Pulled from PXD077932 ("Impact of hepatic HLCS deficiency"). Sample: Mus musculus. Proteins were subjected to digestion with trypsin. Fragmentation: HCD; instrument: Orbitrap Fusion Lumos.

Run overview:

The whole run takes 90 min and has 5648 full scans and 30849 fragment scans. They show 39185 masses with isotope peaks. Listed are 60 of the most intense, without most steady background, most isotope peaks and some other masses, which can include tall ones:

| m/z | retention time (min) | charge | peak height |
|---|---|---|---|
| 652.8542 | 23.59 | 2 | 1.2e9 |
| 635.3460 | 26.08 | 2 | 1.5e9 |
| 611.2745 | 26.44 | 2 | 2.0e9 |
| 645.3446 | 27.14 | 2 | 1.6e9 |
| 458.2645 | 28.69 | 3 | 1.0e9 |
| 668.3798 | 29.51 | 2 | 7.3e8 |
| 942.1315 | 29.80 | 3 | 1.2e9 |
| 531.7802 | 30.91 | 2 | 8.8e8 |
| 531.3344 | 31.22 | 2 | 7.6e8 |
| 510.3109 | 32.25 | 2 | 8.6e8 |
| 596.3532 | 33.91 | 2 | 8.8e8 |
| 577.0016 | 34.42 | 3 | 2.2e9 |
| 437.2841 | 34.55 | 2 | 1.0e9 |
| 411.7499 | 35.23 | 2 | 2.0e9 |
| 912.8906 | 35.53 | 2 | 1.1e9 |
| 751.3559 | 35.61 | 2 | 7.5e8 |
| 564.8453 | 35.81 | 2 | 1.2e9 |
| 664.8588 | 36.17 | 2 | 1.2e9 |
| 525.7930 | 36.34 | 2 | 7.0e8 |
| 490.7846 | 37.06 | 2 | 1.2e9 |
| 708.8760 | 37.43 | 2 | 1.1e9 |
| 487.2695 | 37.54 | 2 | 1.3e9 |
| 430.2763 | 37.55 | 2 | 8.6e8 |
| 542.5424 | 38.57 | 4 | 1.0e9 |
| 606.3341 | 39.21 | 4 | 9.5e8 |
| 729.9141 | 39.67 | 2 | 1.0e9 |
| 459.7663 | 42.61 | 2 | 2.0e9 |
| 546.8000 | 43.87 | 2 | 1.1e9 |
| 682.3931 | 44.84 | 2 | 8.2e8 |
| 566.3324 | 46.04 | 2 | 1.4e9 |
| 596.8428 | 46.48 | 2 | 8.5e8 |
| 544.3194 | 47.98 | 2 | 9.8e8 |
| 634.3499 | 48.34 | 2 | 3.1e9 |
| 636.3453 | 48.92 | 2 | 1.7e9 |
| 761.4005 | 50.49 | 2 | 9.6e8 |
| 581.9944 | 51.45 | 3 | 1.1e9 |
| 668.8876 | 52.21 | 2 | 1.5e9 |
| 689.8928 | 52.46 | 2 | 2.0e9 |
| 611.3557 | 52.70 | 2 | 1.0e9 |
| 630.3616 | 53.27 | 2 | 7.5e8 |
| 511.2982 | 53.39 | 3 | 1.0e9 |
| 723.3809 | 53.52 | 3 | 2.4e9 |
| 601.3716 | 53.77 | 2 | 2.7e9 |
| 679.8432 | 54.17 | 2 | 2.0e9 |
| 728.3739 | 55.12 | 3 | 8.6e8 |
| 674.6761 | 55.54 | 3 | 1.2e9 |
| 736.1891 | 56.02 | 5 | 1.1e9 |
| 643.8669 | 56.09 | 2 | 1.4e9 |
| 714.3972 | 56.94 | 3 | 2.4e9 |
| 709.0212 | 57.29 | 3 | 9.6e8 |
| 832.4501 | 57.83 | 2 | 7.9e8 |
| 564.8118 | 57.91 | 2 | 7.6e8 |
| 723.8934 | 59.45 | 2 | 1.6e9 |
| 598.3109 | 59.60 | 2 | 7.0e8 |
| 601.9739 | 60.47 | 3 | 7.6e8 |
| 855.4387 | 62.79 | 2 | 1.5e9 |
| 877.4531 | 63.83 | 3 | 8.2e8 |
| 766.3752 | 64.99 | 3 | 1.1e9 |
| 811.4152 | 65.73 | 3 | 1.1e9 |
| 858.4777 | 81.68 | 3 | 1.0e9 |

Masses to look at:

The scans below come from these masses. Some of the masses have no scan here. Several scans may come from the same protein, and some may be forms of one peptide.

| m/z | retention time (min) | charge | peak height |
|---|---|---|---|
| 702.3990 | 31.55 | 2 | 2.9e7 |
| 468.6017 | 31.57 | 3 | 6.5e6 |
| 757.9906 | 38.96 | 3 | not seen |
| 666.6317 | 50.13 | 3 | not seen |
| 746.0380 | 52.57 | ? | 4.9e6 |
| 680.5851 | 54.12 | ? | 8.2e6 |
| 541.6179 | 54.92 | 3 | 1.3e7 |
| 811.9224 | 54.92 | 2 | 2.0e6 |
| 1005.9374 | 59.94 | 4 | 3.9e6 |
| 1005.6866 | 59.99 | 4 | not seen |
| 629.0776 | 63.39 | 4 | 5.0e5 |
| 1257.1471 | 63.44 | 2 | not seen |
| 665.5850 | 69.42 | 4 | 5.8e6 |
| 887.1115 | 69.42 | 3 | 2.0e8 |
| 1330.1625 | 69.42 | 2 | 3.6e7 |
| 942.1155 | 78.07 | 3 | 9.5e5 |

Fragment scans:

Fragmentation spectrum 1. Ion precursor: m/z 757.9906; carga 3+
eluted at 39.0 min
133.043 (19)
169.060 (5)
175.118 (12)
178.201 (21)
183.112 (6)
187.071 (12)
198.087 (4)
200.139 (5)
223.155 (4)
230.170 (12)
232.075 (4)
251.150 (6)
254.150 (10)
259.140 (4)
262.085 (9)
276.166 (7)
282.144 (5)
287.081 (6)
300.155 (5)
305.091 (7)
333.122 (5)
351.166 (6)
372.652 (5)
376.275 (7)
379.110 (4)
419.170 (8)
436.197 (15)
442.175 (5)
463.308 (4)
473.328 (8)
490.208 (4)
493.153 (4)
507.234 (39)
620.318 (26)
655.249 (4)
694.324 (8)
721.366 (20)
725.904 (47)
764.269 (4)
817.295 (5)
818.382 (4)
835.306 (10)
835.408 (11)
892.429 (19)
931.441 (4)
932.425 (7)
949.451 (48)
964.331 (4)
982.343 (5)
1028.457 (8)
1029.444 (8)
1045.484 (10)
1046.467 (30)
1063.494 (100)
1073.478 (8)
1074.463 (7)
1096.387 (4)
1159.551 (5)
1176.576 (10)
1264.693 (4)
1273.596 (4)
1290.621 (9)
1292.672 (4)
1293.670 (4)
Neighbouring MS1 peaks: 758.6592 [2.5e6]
Peak assignments:
133.043,Imm-C(cam)
169.060,b(2)-H2O
175.118,y(1)
187.071,b(2)
232.075,internal C(cam)A
259.140,y(2)-NH3
262.085,internal M(ox)N
276.166,y(2)
282.144,b(3)-H2O
287.081,internal C(cam)GS-H2O
300.155,b(3)
305.091,internal C(cam)GS
333.122,internal AM(ox)N
379.110,internal C(cam)AM(ox)
419.170,y(3)-NH3
436.197,y(3)
442.175,b(4)-H2O
490.208,y(4)-NH3
493.153,internal C(cam)AM(ox)N
507.234,y(4)
620.318,y(5)
721.366,y(6)
764.269,b(7)
817.295,b(8)-H2O
818.382,y(7)-NH3
835.306,b(8)
835.408,y(7)
892.429,y(8)
931.441,y(9)-H2O
932.425,y(9)-NH3
949.451,y(9)
964.331,b(9)-H2O
982.343,b(9)
1045.484,y(10)-H2O
1046.467,y(10)-NH3
1063.494,y(10)
1096.387,b(10)
1159.551,y(11)-NH3
1176.576,y(11)
1273.596,y(12)-NH3
1290.621,y(12)
Candidate: EGIC(cam)GSC(cam)AM(ox)NINGGNTLAC(cam)TR
How sure: firm
Other possibilities: none in contention

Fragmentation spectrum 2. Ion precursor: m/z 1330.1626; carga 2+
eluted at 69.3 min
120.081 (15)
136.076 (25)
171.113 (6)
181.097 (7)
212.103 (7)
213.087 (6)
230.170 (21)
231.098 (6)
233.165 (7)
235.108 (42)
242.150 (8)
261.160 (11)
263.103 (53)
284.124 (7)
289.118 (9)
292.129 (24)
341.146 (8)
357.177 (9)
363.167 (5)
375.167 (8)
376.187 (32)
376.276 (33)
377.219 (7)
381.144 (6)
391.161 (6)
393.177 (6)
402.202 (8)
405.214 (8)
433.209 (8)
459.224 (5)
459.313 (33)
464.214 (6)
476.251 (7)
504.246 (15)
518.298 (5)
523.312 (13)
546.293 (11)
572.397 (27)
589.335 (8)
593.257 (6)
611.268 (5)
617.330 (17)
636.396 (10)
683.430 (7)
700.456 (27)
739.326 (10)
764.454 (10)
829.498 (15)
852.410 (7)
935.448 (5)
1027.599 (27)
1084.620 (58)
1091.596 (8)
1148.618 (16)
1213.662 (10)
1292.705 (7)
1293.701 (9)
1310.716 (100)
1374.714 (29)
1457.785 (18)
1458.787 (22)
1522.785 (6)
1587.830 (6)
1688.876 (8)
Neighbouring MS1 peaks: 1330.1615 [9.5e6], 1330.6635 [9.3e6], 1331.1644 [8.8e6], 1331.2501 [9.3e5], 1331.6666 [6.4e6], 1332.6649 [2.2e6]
Peak assignments:
120.081,Imm-F
136.076,Imm-Y
230.170,whole tag
235.108,a(2)
242.150,internal LGA
263.103,b(2)
284.124,internal PEG
292.129,internal GAY
363.167,internal AYQ
375.167,internal YQT-H2O
376.187,b(3)
376.276,y(1)
393.177,internal YQT
405.214,internal LGAY
459.313,y(2)-CH4SO
464.214,internal AYQT
518.298,a(5)
523.312,y(2)
546.293,b(5)
572.397,y(3)-CH4SO
589.335,a(6)
611.268,internal PEGPTE
617.330,b(6)
636.396,y(3)
700.456,y(4)-CH4SO
764.454,y(4)
829.498,y(5)-CH4SO
1027.599,y(7)-CH4SO
1084.620,y(8)-CH4SO
1091.596,y(7)
1148.618,y(8)
1213.662,y(9)-CH4SO
1310.716,y(10)-CH4SO
1374.714,y(10)
1457.785,y(11)-CH4SO
1458.787,y(11)-CH4SO+i
Candidate: DFLLGAYQTEFPEGPTEQLM(ox)K(tmt)
How sure: firm
Other possibilities: none in contention

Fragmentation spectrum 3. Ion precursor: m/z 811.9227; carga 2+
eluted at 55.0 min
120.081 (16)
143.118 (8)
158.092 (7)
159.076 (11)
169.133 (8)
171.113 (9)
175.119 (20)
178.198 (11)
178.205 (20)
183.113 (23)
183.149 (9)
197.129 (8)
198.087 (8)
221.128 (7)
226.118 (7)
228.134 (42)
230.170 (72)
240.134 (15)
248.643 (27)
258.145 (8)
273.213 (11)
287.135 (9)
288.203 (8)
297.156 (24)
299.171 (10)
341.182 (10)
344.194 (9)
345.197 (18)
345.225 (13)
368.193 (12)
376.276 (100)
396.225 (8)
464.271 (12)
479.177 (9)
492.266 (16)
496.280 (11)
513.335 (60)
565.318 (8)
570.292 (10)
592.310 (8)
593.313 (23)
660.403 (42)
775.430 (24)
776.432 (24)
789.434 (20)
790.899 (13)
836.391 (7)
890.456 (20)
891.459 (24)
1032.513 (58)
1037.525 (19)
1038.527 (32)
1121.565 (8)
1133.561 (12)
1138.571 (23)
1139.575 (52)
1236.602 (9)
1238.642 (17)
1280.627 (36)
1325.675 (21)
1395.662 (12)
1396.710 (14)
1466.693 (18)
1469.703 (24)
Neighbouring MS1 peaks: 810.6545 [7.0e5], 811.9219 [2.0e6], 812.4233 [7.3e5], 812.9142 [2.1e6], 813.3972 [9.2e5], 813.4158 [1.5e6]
Peak assignments:
120.081,Imm-F
228.134,b(3)
230.170,whole tag
240.134,internal VAS-H2O
258.145,internal VAS
299.171,b(4)
368.193,b(5)-H2O
376.276,y(1)
479.177,internal TFDD
513.335,y(2)
660.403,y(3)
775.430,y(4)
890.456,y(5)
1037.525,y(6)
1138.571,y(7)
Candidate: GAVASVTFDDFHK(tmt)
How sure: firm
Other possibilities: none in contention

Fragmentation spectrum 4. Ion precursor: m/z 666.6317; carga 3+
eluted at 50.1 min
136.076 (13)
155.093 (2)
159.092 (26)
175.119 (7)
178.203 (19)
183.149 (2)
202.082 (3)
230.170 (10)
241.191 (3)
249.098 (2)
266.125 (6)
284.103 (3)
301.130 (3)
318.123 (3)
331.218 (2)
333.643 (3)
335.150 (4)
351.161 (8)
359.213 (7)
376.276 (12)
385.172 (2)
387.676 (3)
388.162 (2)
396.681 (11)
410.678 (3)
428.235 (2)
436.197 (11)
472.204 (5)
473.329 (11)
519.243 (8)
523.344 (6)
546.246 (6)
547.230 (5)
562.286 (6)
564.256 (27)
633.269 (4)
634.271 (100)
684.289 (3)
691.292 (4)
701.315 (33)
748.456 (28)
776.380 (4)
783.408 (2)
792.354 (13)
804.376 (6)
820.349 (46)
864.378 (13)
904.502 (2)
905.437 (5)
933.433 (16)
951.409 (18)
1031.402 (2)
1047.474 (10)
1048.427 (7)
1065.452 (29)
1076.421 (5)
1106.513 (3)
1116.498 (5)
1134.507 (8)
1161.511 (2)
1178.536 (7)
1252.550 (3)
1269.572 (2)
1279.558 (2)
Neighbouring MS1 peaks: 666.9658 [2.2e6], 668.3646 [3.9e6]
Peak assignments:
136.076,Imm-Y
159.092,Imm-W
175.119,y(1)
202.082,internal NS
230.170,whole tag
266.125,internal HQ
301.130,internal YH
318.123,y(2)-NH3
331.218,a(1)
335.150,y(2)
351.161,y(5)^2
359.213,b(1)
388.162,internal SYH
436.197,y(3)
519.243,b(2)
546.246,y(4)-H2O
547.230,y(4)-NH3
564.256,y(4)
634.271,b(3)
684.289,y(5)-NH3
701.315,y(5)
792.354,a(4)
820.349,b(4)
864.378,y(6)
905.437,a(5)
933.433,b(5)
951.409,y(7)
1047.474,b(6)
1048.427,y(8)-NH3
1065.452,y(8)
1106.513,a(7)
1116.498,b(7)-H2O
1134.507,b(7)
1161.511,y(9)-NH3
1178.536,y(9)
1279.558,b(8)-H2O
Candidate: (tmt)-EC(cam)DWLNSYHQTC(cam)R
How sure: firm
Other possibilities: none in contention

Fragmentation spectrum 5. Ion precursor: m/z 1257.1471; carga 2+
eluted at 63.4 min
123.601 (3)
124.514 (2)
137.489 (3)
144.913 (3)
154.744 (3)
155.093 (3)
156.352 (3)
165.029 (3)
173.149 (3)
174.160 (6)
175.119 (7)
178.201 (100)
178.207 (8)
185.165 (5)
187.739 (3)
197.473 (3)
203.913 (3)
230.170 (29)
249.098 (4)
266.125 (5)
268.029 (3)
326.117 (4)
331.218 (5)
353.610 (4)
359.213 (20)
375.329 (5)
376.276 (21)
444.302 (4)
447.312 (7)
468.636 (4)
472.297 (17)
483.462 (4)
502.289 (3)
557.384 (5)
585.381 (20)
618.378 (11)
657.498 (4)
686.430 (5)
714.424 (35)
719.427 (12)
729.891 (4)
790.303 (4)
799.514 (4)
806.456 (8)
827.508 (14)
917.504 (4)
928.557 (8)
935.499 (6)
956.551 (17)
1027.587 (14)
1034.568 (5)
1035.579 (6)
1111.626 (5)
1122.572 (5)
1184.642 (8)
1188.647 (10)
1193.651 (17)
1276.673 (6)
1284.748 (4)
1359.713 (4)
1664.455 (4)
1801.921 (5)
Peak assignments:
230.170,whole tag
331.218,a(1)
359.213,b(1)
376.276,y(1)
444.302,a(2)
447.312,y(2)
472.297,b(2)
557.384,a(3)
585.381,b(3)
618.378,y(4)
686.430,a(4)
714.424,b(4)
719.427,y(5)
799.514,a(5)
806.456,y(6)
827.508,b(5)
928.557,a(6)
935.499,y(7)
956.551,b(6)
1027.587,b(7)
1034.568,y(8)
1035.579,y(8)+i
1188.647,y(10)-CH4SO
Candidate: (tmt)-ELLELEAM(ox)SM(ox)AVESTGNAK(tmt)
How sure: firm
Other possibilities: none in contention

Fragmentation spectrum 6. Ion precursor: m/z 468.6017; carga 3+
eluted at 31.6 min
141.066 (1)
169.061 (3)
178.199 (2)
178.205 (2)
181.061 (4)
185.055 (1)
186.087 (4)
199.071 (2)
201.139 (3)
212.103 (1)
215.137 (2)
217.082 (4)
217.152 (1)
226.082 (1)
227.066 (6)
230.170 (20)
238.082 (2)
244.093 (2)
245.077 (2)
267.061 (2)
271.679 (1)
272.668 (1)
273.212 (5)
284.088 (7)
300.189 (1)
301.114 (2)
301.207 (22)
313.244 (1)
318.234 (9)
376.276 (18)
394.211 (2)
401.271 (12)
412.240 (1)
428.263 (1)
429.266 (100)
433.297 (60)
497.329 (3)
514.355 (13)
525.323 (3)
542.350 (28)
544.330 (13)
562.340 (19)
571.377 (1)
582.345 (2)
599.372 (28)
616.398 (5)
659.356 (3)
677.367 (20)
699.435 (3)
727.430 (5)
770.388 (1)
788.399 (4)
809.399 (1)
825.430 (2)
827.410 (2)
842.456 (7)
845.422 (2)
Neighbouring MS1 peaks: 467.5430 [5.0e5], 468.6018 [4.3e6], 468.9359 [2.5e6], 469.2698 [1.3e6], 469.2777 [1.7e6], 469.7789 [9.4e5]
Peak assignments:
186.087,internal GQ
217.082,internal DE-CO
217.152,y(2)^2
227.066,internal DE-H2O
230.170,whole tag
244.093,internal QD
245.077,internal DE
272.668,y(3)-H2O^2
273.212,a(1)
301.114,internal GQD
301.207,b(1)
376.276,y(1)
394.211,y(5)-H2O^2
401.271,a(2)
412.240,b(2)-NH3
429.266,b(2)
433.297,y(2)
514.355,a(3)
525.323,b(3)-NH3
542.350,b(3)
544.330,y(3)-H2O
562.340,y(3)
571.377,a(4)
582.345,b(4)-NH3
599.372,b(4)
659.356,y(4)-H2O
677.367,y(4)
699.435,a(5)
727.430,b(5)
788.399,y(5)-NH3
825.430,b(6)-NH3
842.456,b(6)
845.422,y(6)-NH3
Candidate: (tmt)-AQLGQDEGK(tmt)
How sure: firm
Other possibilities: none in contention

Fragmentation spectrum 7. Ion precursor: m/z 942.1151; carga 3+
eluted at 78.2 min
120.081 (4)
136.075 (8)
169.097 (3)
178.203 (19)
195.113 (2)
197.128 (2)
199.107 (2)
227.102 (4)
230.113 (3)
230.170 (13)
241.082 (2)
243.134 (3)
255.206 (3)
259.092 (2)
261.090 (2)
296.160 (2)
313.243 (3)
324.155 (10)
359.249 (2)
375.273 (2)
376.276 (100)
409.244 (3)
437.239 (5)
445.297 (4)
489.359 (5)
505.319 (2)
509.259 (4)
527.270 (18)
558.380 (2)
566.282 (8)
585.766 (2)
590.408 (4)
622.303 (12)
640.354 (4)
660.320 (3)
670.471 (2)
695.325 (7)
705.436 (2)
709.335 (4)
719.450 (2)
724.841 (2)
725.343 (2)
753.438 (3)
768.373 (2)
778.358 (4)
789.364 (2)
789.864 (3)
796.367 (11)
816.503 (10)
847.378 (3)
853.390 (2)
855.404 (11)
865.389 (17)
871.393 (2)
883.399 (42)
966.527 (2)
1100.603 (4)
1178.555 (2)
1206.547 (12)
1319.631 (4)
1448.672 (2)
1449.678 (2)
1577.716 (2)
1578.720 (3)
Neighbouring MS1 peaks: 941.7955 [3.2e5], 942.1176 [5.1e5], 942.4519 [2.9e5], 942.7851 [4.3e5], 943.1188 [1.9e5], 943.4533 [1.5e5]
Peak assignments:
136.075,Imm-Y
195.113,internal PP
199.107,internal PE-CO
227.102,internal PE
230.170,whole tag
241.082,internal EE-H2O
243.134,internal EI
259.092,internal EE
261.090,internal ME
324.155,internal PPE
359.249,y(1)-NH3
376.276,y(1)
437.239,internal PPEI
509.259,y(2)-H2O
527.270,y(2)
566.282,internal PPEIE
622.303,b(4)
640.354,y(3)
695.325,internal PPEIEE
709.335,b(5)
753.438,y(4)
768.373,a(6)
778.358,b(6)-H2O
796.367,b(6)
855.404,a(7)
865.389,b(7)-H2O
883.399,b(7)
1178.555,a(10)
1206.547,b(10)
1319.631,b(11)
1448.672,b(12)
1449.678,b(12)+i
1577.716,b(13)
1578.720,b(13)+i
Candidate: (tmt)-GYGDSSSPPEIEEYAMELLC(triox)K(tmt)
How sure: good
Other possibilities: none in contention

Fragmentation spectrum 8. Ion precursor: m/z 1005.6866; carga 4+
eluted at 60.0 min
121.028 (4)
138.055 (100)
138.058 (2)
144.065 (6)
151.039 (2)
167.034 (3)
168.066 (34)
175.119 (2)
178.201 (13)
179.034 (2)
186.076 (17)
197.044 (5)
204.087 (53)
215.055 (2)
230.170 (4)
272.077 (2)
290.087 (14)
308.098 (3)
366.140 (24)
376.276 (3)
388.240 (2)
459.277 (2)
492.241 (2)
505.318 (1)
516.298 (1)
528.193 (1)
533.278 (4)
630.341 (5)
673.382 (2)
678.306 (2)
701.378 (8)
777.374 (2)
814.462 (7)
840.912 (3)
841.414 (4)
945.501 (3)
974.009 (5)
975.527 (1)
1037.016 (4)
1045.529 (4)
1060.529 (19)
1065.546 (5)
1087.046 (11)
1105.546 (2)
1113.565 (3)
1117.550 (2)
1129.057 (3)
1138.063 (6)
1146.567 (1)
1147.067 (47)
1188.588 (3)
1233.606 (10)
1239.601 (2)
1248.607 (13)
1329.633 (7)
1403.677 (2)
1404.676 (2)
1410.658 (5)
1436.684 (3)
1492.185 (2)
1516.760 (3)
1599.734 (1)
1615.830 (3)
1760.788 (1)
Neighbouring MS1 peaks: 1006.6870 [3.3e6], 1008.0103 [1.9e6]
Peak assignments:
138.055,ox HexNAc fragment
144.065,ox HexNAc fragment
168.066,ox HexNAc-2H2O
175.119,y(1)
186.076,ox HexNAc-H2O
204.087,ox HexNAc
230.170,whole tag
290.087,ox NeuGc-H2O
308.098,ox NeuGc
366.140,ox HexHexNAc
388.240,b(2)
459.277,b(3)
516.298,b(4)
528.193,ox Hex2HexNAc
630.341,b(5)
673.382,a(6)
701.378,b(6)
814.462,b(7)
945.501,b(8)
1045.529,Y0^2
1060.529,b(9)
1117.550,b(10)
1147.067,Y1^2
1188.588,b(11)
1248.607,Y2^2
1329.633,Y3^2
1403.677,b(13)
1404.676,b(13)+i
1410.658,Y4^2
1516.760,b(14)
1615.830,b(15)
Candidate: (tmt)-GTAGNALMDGASQLVGEN(HexNAc4Hex5NeuGc1)R
How sure: good
Other possibilities: none in contention

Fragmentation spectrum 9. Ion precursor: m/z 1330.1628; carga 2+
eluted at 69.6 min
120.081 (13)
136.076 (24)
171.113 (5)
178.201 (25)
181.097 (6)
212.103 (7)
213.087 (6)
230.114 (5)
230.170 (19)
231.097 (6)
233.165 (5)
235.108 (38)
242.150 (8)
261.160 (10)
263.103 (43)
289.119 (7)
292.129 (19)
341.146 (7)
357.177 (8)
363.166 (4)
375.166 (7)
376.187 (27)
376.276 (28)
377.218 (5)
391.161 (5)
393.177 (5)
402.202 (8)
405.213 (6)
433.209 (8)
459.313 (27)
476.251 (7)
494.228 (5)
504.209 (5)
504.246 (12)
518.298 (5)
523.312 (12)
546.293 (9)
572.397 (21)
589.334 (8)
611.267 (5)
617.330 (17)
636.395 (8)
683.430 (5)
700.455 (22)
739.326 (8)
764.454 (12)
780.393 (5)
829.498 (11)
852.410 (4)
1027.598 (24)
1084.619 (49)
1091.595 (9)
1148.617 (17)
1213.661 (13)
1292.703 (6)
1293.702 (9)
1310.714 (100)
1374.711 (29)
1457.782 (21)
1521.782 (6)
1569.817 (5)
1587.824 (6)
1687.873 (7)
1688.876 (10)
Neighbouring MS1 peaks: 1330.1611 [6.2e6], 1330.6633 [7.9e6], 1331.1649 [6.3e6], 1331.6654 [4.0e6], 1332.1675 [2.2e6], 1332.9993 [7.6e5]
The same precursor as scan 2 and at about the same time. Shared peaks include scan 2's b(6), y(1), y(2), y(3), y(4), y(7), y(8) and y(10).
Peak assignments:
120.081,Imm-F
136.076,Imm-Y
230.170,whole tag
235.108,a(2)
242.150,internal LGA
263.103,b(2)
292.129,internal GAY
363.166,internal AYQ
375.166,internal YQT-H2O
376.187,b(3)
376.276,y(1)
393.177,internal YQT
405.213,internal LGAY
459.313,y(2)-CH4SO
518.298,a(5)
523.312,y(2)
546.293,b(5)
572.397,y(3)-CH4SO
589.334,a(6)
611.267,internal PEGPTE
617.330,b(6)
636.395,y(3)
700.455,y(4)-CH4SO
764.454,y(4)
780.393,b(7)
829.498,y(5)-CH4SO
1027.598,y(7)-CH4SO
1084.619,y(8)-CH4SO
1091.595,y(7)
1148.617,y(8)
1213.661,y(9)-CH4SO
1310.714,y(10)-CH4SO
1374.711,y(10)
1457.782,y(11)-CH4SO
1521.782,y(11)
1687.873,y(13)-CH4SO
1688.876,y(13)-CH4SO+i
Candidate: DFLLGAYQTEFPEGPTEQLM(ox)K(tmt)
How sure: firm
Other possibilities: none in contention

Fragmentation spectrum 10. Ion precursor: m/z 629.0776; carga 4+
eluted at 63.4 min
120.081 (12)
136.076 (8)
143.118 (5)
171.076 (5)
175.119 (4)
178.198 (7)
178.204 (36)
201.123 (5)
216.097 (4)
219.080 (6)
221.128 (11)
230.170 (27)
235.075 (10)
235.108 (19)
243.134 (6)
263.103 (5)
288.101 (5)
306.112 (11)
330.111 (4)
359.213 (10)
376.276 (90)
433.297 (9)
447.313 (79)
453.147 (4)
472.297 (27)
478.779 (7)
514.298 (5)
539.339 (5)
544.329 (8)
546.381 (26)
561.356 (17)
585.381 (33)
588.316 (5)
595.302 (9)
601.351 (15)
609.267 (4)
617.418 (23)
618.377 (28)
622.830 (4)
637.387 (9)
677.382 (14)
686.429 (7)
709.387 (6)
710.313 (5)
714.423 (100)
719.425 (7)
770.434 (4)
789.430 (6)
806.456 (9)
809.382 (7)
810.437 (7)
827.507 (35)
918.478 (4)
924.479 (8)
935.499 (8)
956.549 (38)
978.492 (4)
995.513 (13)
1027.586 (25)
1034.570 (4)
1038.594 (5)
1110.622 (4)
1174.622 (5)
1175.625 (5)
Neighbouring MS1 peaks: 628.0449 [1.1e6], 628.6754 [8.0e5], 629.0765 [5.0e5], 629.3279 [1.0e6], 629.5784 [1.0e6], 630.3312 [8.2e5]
Same neutral mass as scan 5, in a different charge state and at about the same time. Recurring here: that scan's b(7), y(1), y(2), y(4), y(5), y(6), y(7) and y(8).
Peak assignments:
219.080,internal AM(ox)
230.170,whole tag
235.075,internal M(ox)S
243.134,internal LE
288.101,internal AM(ox)S-H2O
306.112,internal AM(ox)S
359.213,b(1)
376.276,y(1)
447.313,y(2)
453.147,internal AM(ox)SM(ox)
472.297,b(2)
544.329,y(3)-NH3
561.356,y(3)
585.381,b(3)
601.351,y(4)-NH3
618.377,y(4)
686.429,a(4)
714.423,b(4)
719.425,y(5)
789.430,y(6)-NH3
806.456,y(6)
827.507,b(5)
918.478,y(7)-NH3
935.499,y(7)
956.549,b(6)
1027.586,b(7)
1034.570,y(8)
1110.622,b(8)-CH4SO
1174.622,b(8)
1175.625,b(8)+i
Candidate: (tmt)-ELLELEAM(ox)SM(ox)AVESTGNAK(tmt)
How sure: firm
Other possibilities: none in contention

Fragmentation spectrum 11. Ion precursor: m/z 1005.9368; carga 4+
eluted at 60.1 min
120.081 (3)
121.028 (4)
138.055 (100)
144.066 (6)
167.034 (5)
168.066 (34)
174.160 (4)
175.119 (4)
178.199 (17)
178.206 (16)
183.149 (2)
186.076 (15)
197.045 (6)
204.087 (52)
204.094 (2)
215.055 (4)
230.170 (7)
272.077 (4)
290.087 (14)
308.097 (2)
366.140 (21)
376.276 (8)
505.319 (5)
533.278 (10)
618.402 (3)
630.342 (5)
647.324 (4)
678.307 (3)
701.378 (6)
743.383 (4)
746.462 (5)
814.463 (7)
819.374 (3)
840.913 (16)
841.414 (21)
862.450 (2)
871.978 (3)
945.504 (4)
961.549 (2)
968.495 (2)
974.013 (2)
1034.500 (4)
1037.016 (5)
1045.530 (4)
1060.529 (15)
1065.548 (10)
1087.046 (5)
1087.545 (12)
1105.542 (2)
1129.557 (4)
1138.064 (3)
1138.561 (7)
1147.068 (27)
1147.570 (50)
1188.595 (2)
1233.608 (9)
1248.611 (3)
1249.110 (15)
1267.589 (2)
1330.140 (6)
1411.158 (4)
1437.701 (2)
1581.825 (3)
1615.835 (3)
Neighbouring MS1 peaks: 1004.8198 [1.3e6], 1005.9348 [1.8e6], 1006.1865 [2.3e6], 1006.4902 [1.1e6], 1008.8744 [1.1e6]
Peak assignments:
138.055,ox HexNAc fragment
144.066,ox HexNAc fragment
168.066,ox HexNAc-2H2O
175.119,y(1)
186.076,ox HexNAc-H2O
204.087,ox HexNAc
230.170,whole tag
290.087,ox NeuGc-H2O
308.097,ox NeuGc
366.140,ox HexHexNAc
630.342,b(5)
701.378,b(6)
814.463,b(7)
945.504,b(8)
1045.530,Y0^2
1060.529,b(9)
1147.068,Y1^2
1147.570,Y1^2+i
1188.595,b(11)
1248.611,Y2^2
1249.110,Y2^2+i
1615.835,b(15)
Candidate: (tmt)-GTAGNALMDGASQLVGEN(HexNAc4Hex5NeuGc1)R as its M+1 isotope
How sure: good
Other possibilities: none in contention

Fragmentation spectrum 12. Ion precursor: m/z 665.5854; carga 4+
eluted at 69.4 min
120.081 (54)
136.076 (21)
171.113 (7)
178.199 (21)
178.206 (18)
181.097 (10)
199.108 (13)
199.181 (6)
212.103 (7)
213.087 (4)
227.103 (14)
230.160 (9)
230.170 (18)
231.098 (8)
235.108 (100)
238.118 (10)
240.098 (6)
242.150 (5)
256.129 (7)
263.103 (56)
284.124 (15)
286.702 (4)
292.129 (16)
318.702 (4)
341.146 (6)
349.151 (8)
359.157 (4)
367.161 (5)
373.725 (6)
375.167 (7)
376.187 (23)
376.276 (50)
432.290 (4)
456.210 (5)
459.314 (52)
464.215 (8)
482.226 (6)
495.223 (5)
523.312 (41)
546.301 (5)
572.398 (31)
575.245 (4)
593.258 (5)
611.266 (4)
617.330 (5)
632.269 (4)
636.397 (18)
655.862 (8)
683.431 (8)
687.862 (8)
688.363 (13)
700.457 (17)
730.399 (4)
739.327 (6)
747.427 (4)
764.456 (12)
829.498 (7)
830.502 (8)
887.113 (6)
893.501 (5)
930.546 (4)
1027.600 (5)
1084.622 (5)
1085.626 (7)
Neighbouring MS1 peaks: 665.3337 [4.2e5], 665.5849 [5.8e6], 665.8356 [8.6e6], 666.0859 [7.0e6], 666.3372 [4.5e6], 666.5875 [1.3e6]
The same neutral mass as scan 9, in a different charge state and at about the same time. The peaks in common include that scan's b(2), b(3), b(6), y(1), y(2), y(3) and y(4).
Peak assignments:
120.081,Imm-F
136.076,Imm-Y
171.113,internal LG
181.097,internal PT-H2O
199.108,internal PT
213.087,internal TE-H2O
227.103,internal PE
230.170,whole tag
231.098,internal TE
235.108,a(2)
238.118,internal GPT-H2O
242.150,internal QL
256.129,internal GPT
263.103,b(2)
284.124,internal PEG
286.702,y(3)-CH4SO^2
292.129,internal YQ
318.702,y(3)^2
341.146,internal QTE-H2O
359.157,internal QTE
376.187,b(3)
376.276,y(1)
456.210,internal PTEQ
459.314,y(2)-CH4SO
464.215,internal AYQT
482.226,internal PEGPT
523.312,y(2)
572.398,y(3)-CH4SO
611.266,internal PEGPTE
617.330,b(6)
636.397,y(3)
655.862,y(10)-CH4SO^2
687.862,y(10)^2
700.457,y(4)-CH4SO
747.427,y(4)-NH3
764.456,y(4)
829.498,y(5)-CH4SO
887.113,precursor^3
893.501,y(5)
930.546,y(6)-CH4SO
1027.600,y(7)-CH4SO
1084.622,y(8)-CH4SO
1085.626,y(8)-CH4SO+i
Candidate: DFLLGAYQTEFPEGPTEQLM(ox)K(tmt)
How sure: firm
Other possibilities: none in contention

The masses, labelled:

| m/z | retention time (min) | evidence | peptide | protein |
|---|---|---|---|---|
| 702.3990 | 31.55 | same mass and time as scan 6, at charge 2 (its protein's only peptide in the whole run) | (tmt)-AQLGQDEGK(tmt) | Hars1 (rests on one peptide) |
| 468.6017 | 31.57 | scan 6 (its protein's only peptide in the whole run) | (tmt)-AQLGQDEGK(tmt) | Hars1 (rests on one peptide) |
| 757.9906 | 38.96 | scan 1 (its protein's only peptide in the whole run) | EGIC(cam)GSC(cam)AM(ox)NINGGNTLAC(cam)TR | Sdhb (rests on one peptide) |
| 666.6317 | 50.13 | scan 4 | (tmt)-EC(cam)DWLNSYHQTC(cam)R | Xpnpep1 |
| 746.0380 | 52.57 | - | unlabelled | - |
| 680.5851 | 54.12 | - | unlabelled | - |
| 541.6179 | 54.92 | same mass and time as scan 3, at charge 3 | GAVASVTFDDFHK(tmt) | Mvp |
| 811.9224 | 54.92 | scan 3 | GAVASVTFDDFHK(tmt) | Mvp |
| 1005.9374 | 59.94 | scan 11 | (tmt)-GTAGNALMDGASQLVGEN(HexNAc4Hex5NeuGc1)R as its M+1 isotope | Fgb |
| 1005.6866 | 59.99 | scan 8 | (tmt)-GTAGNALMDGASQLVGEN(HexNAc4Hex5NeuGc1)R | Fgb |
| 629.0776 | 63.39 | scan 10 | (tmt)-ELLELEAM(ox)SM(ox)AVESTGNAK(tmt) | Mvp |
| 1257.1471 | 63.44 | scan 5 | (tmt)-ELLELEAM(ox)SM(ox)AVESTGNAK(tmt) | Mvp |
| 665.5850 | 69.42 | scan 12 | DFLLGAYQTEFPEGPTEQLM(ox)K(tmt) | Ephx2 |
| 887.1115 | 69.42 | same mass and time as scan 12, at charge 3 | DFLLGAYQTEFPEGPTEQLM(ox)K(tmt) | Ephx2 |
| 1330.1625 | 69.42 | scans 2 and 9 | DFLLGAYQTEFPEGPTEQLM(ox)K(tmt) | Ephx2 |
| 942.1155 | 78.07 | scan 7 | (tmt)-GYGDSSSPPEIEEYAMELLC(triox)K(tmt) | Ephx2 |

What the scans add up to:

- Scans 2, 7, 9 and 12: 2 peptides of Bifunctional epoxide hydrolase 2 (Ephx2, P34914). These scans cover residues 35-55 and 293-313 of its 554 residues.
- Scans 3, 5 and 10: 2 peptides of Major vault protein (Mvp, Q9EQK5). These scans cover residues 581-593 and 705-723 of its 861 residues.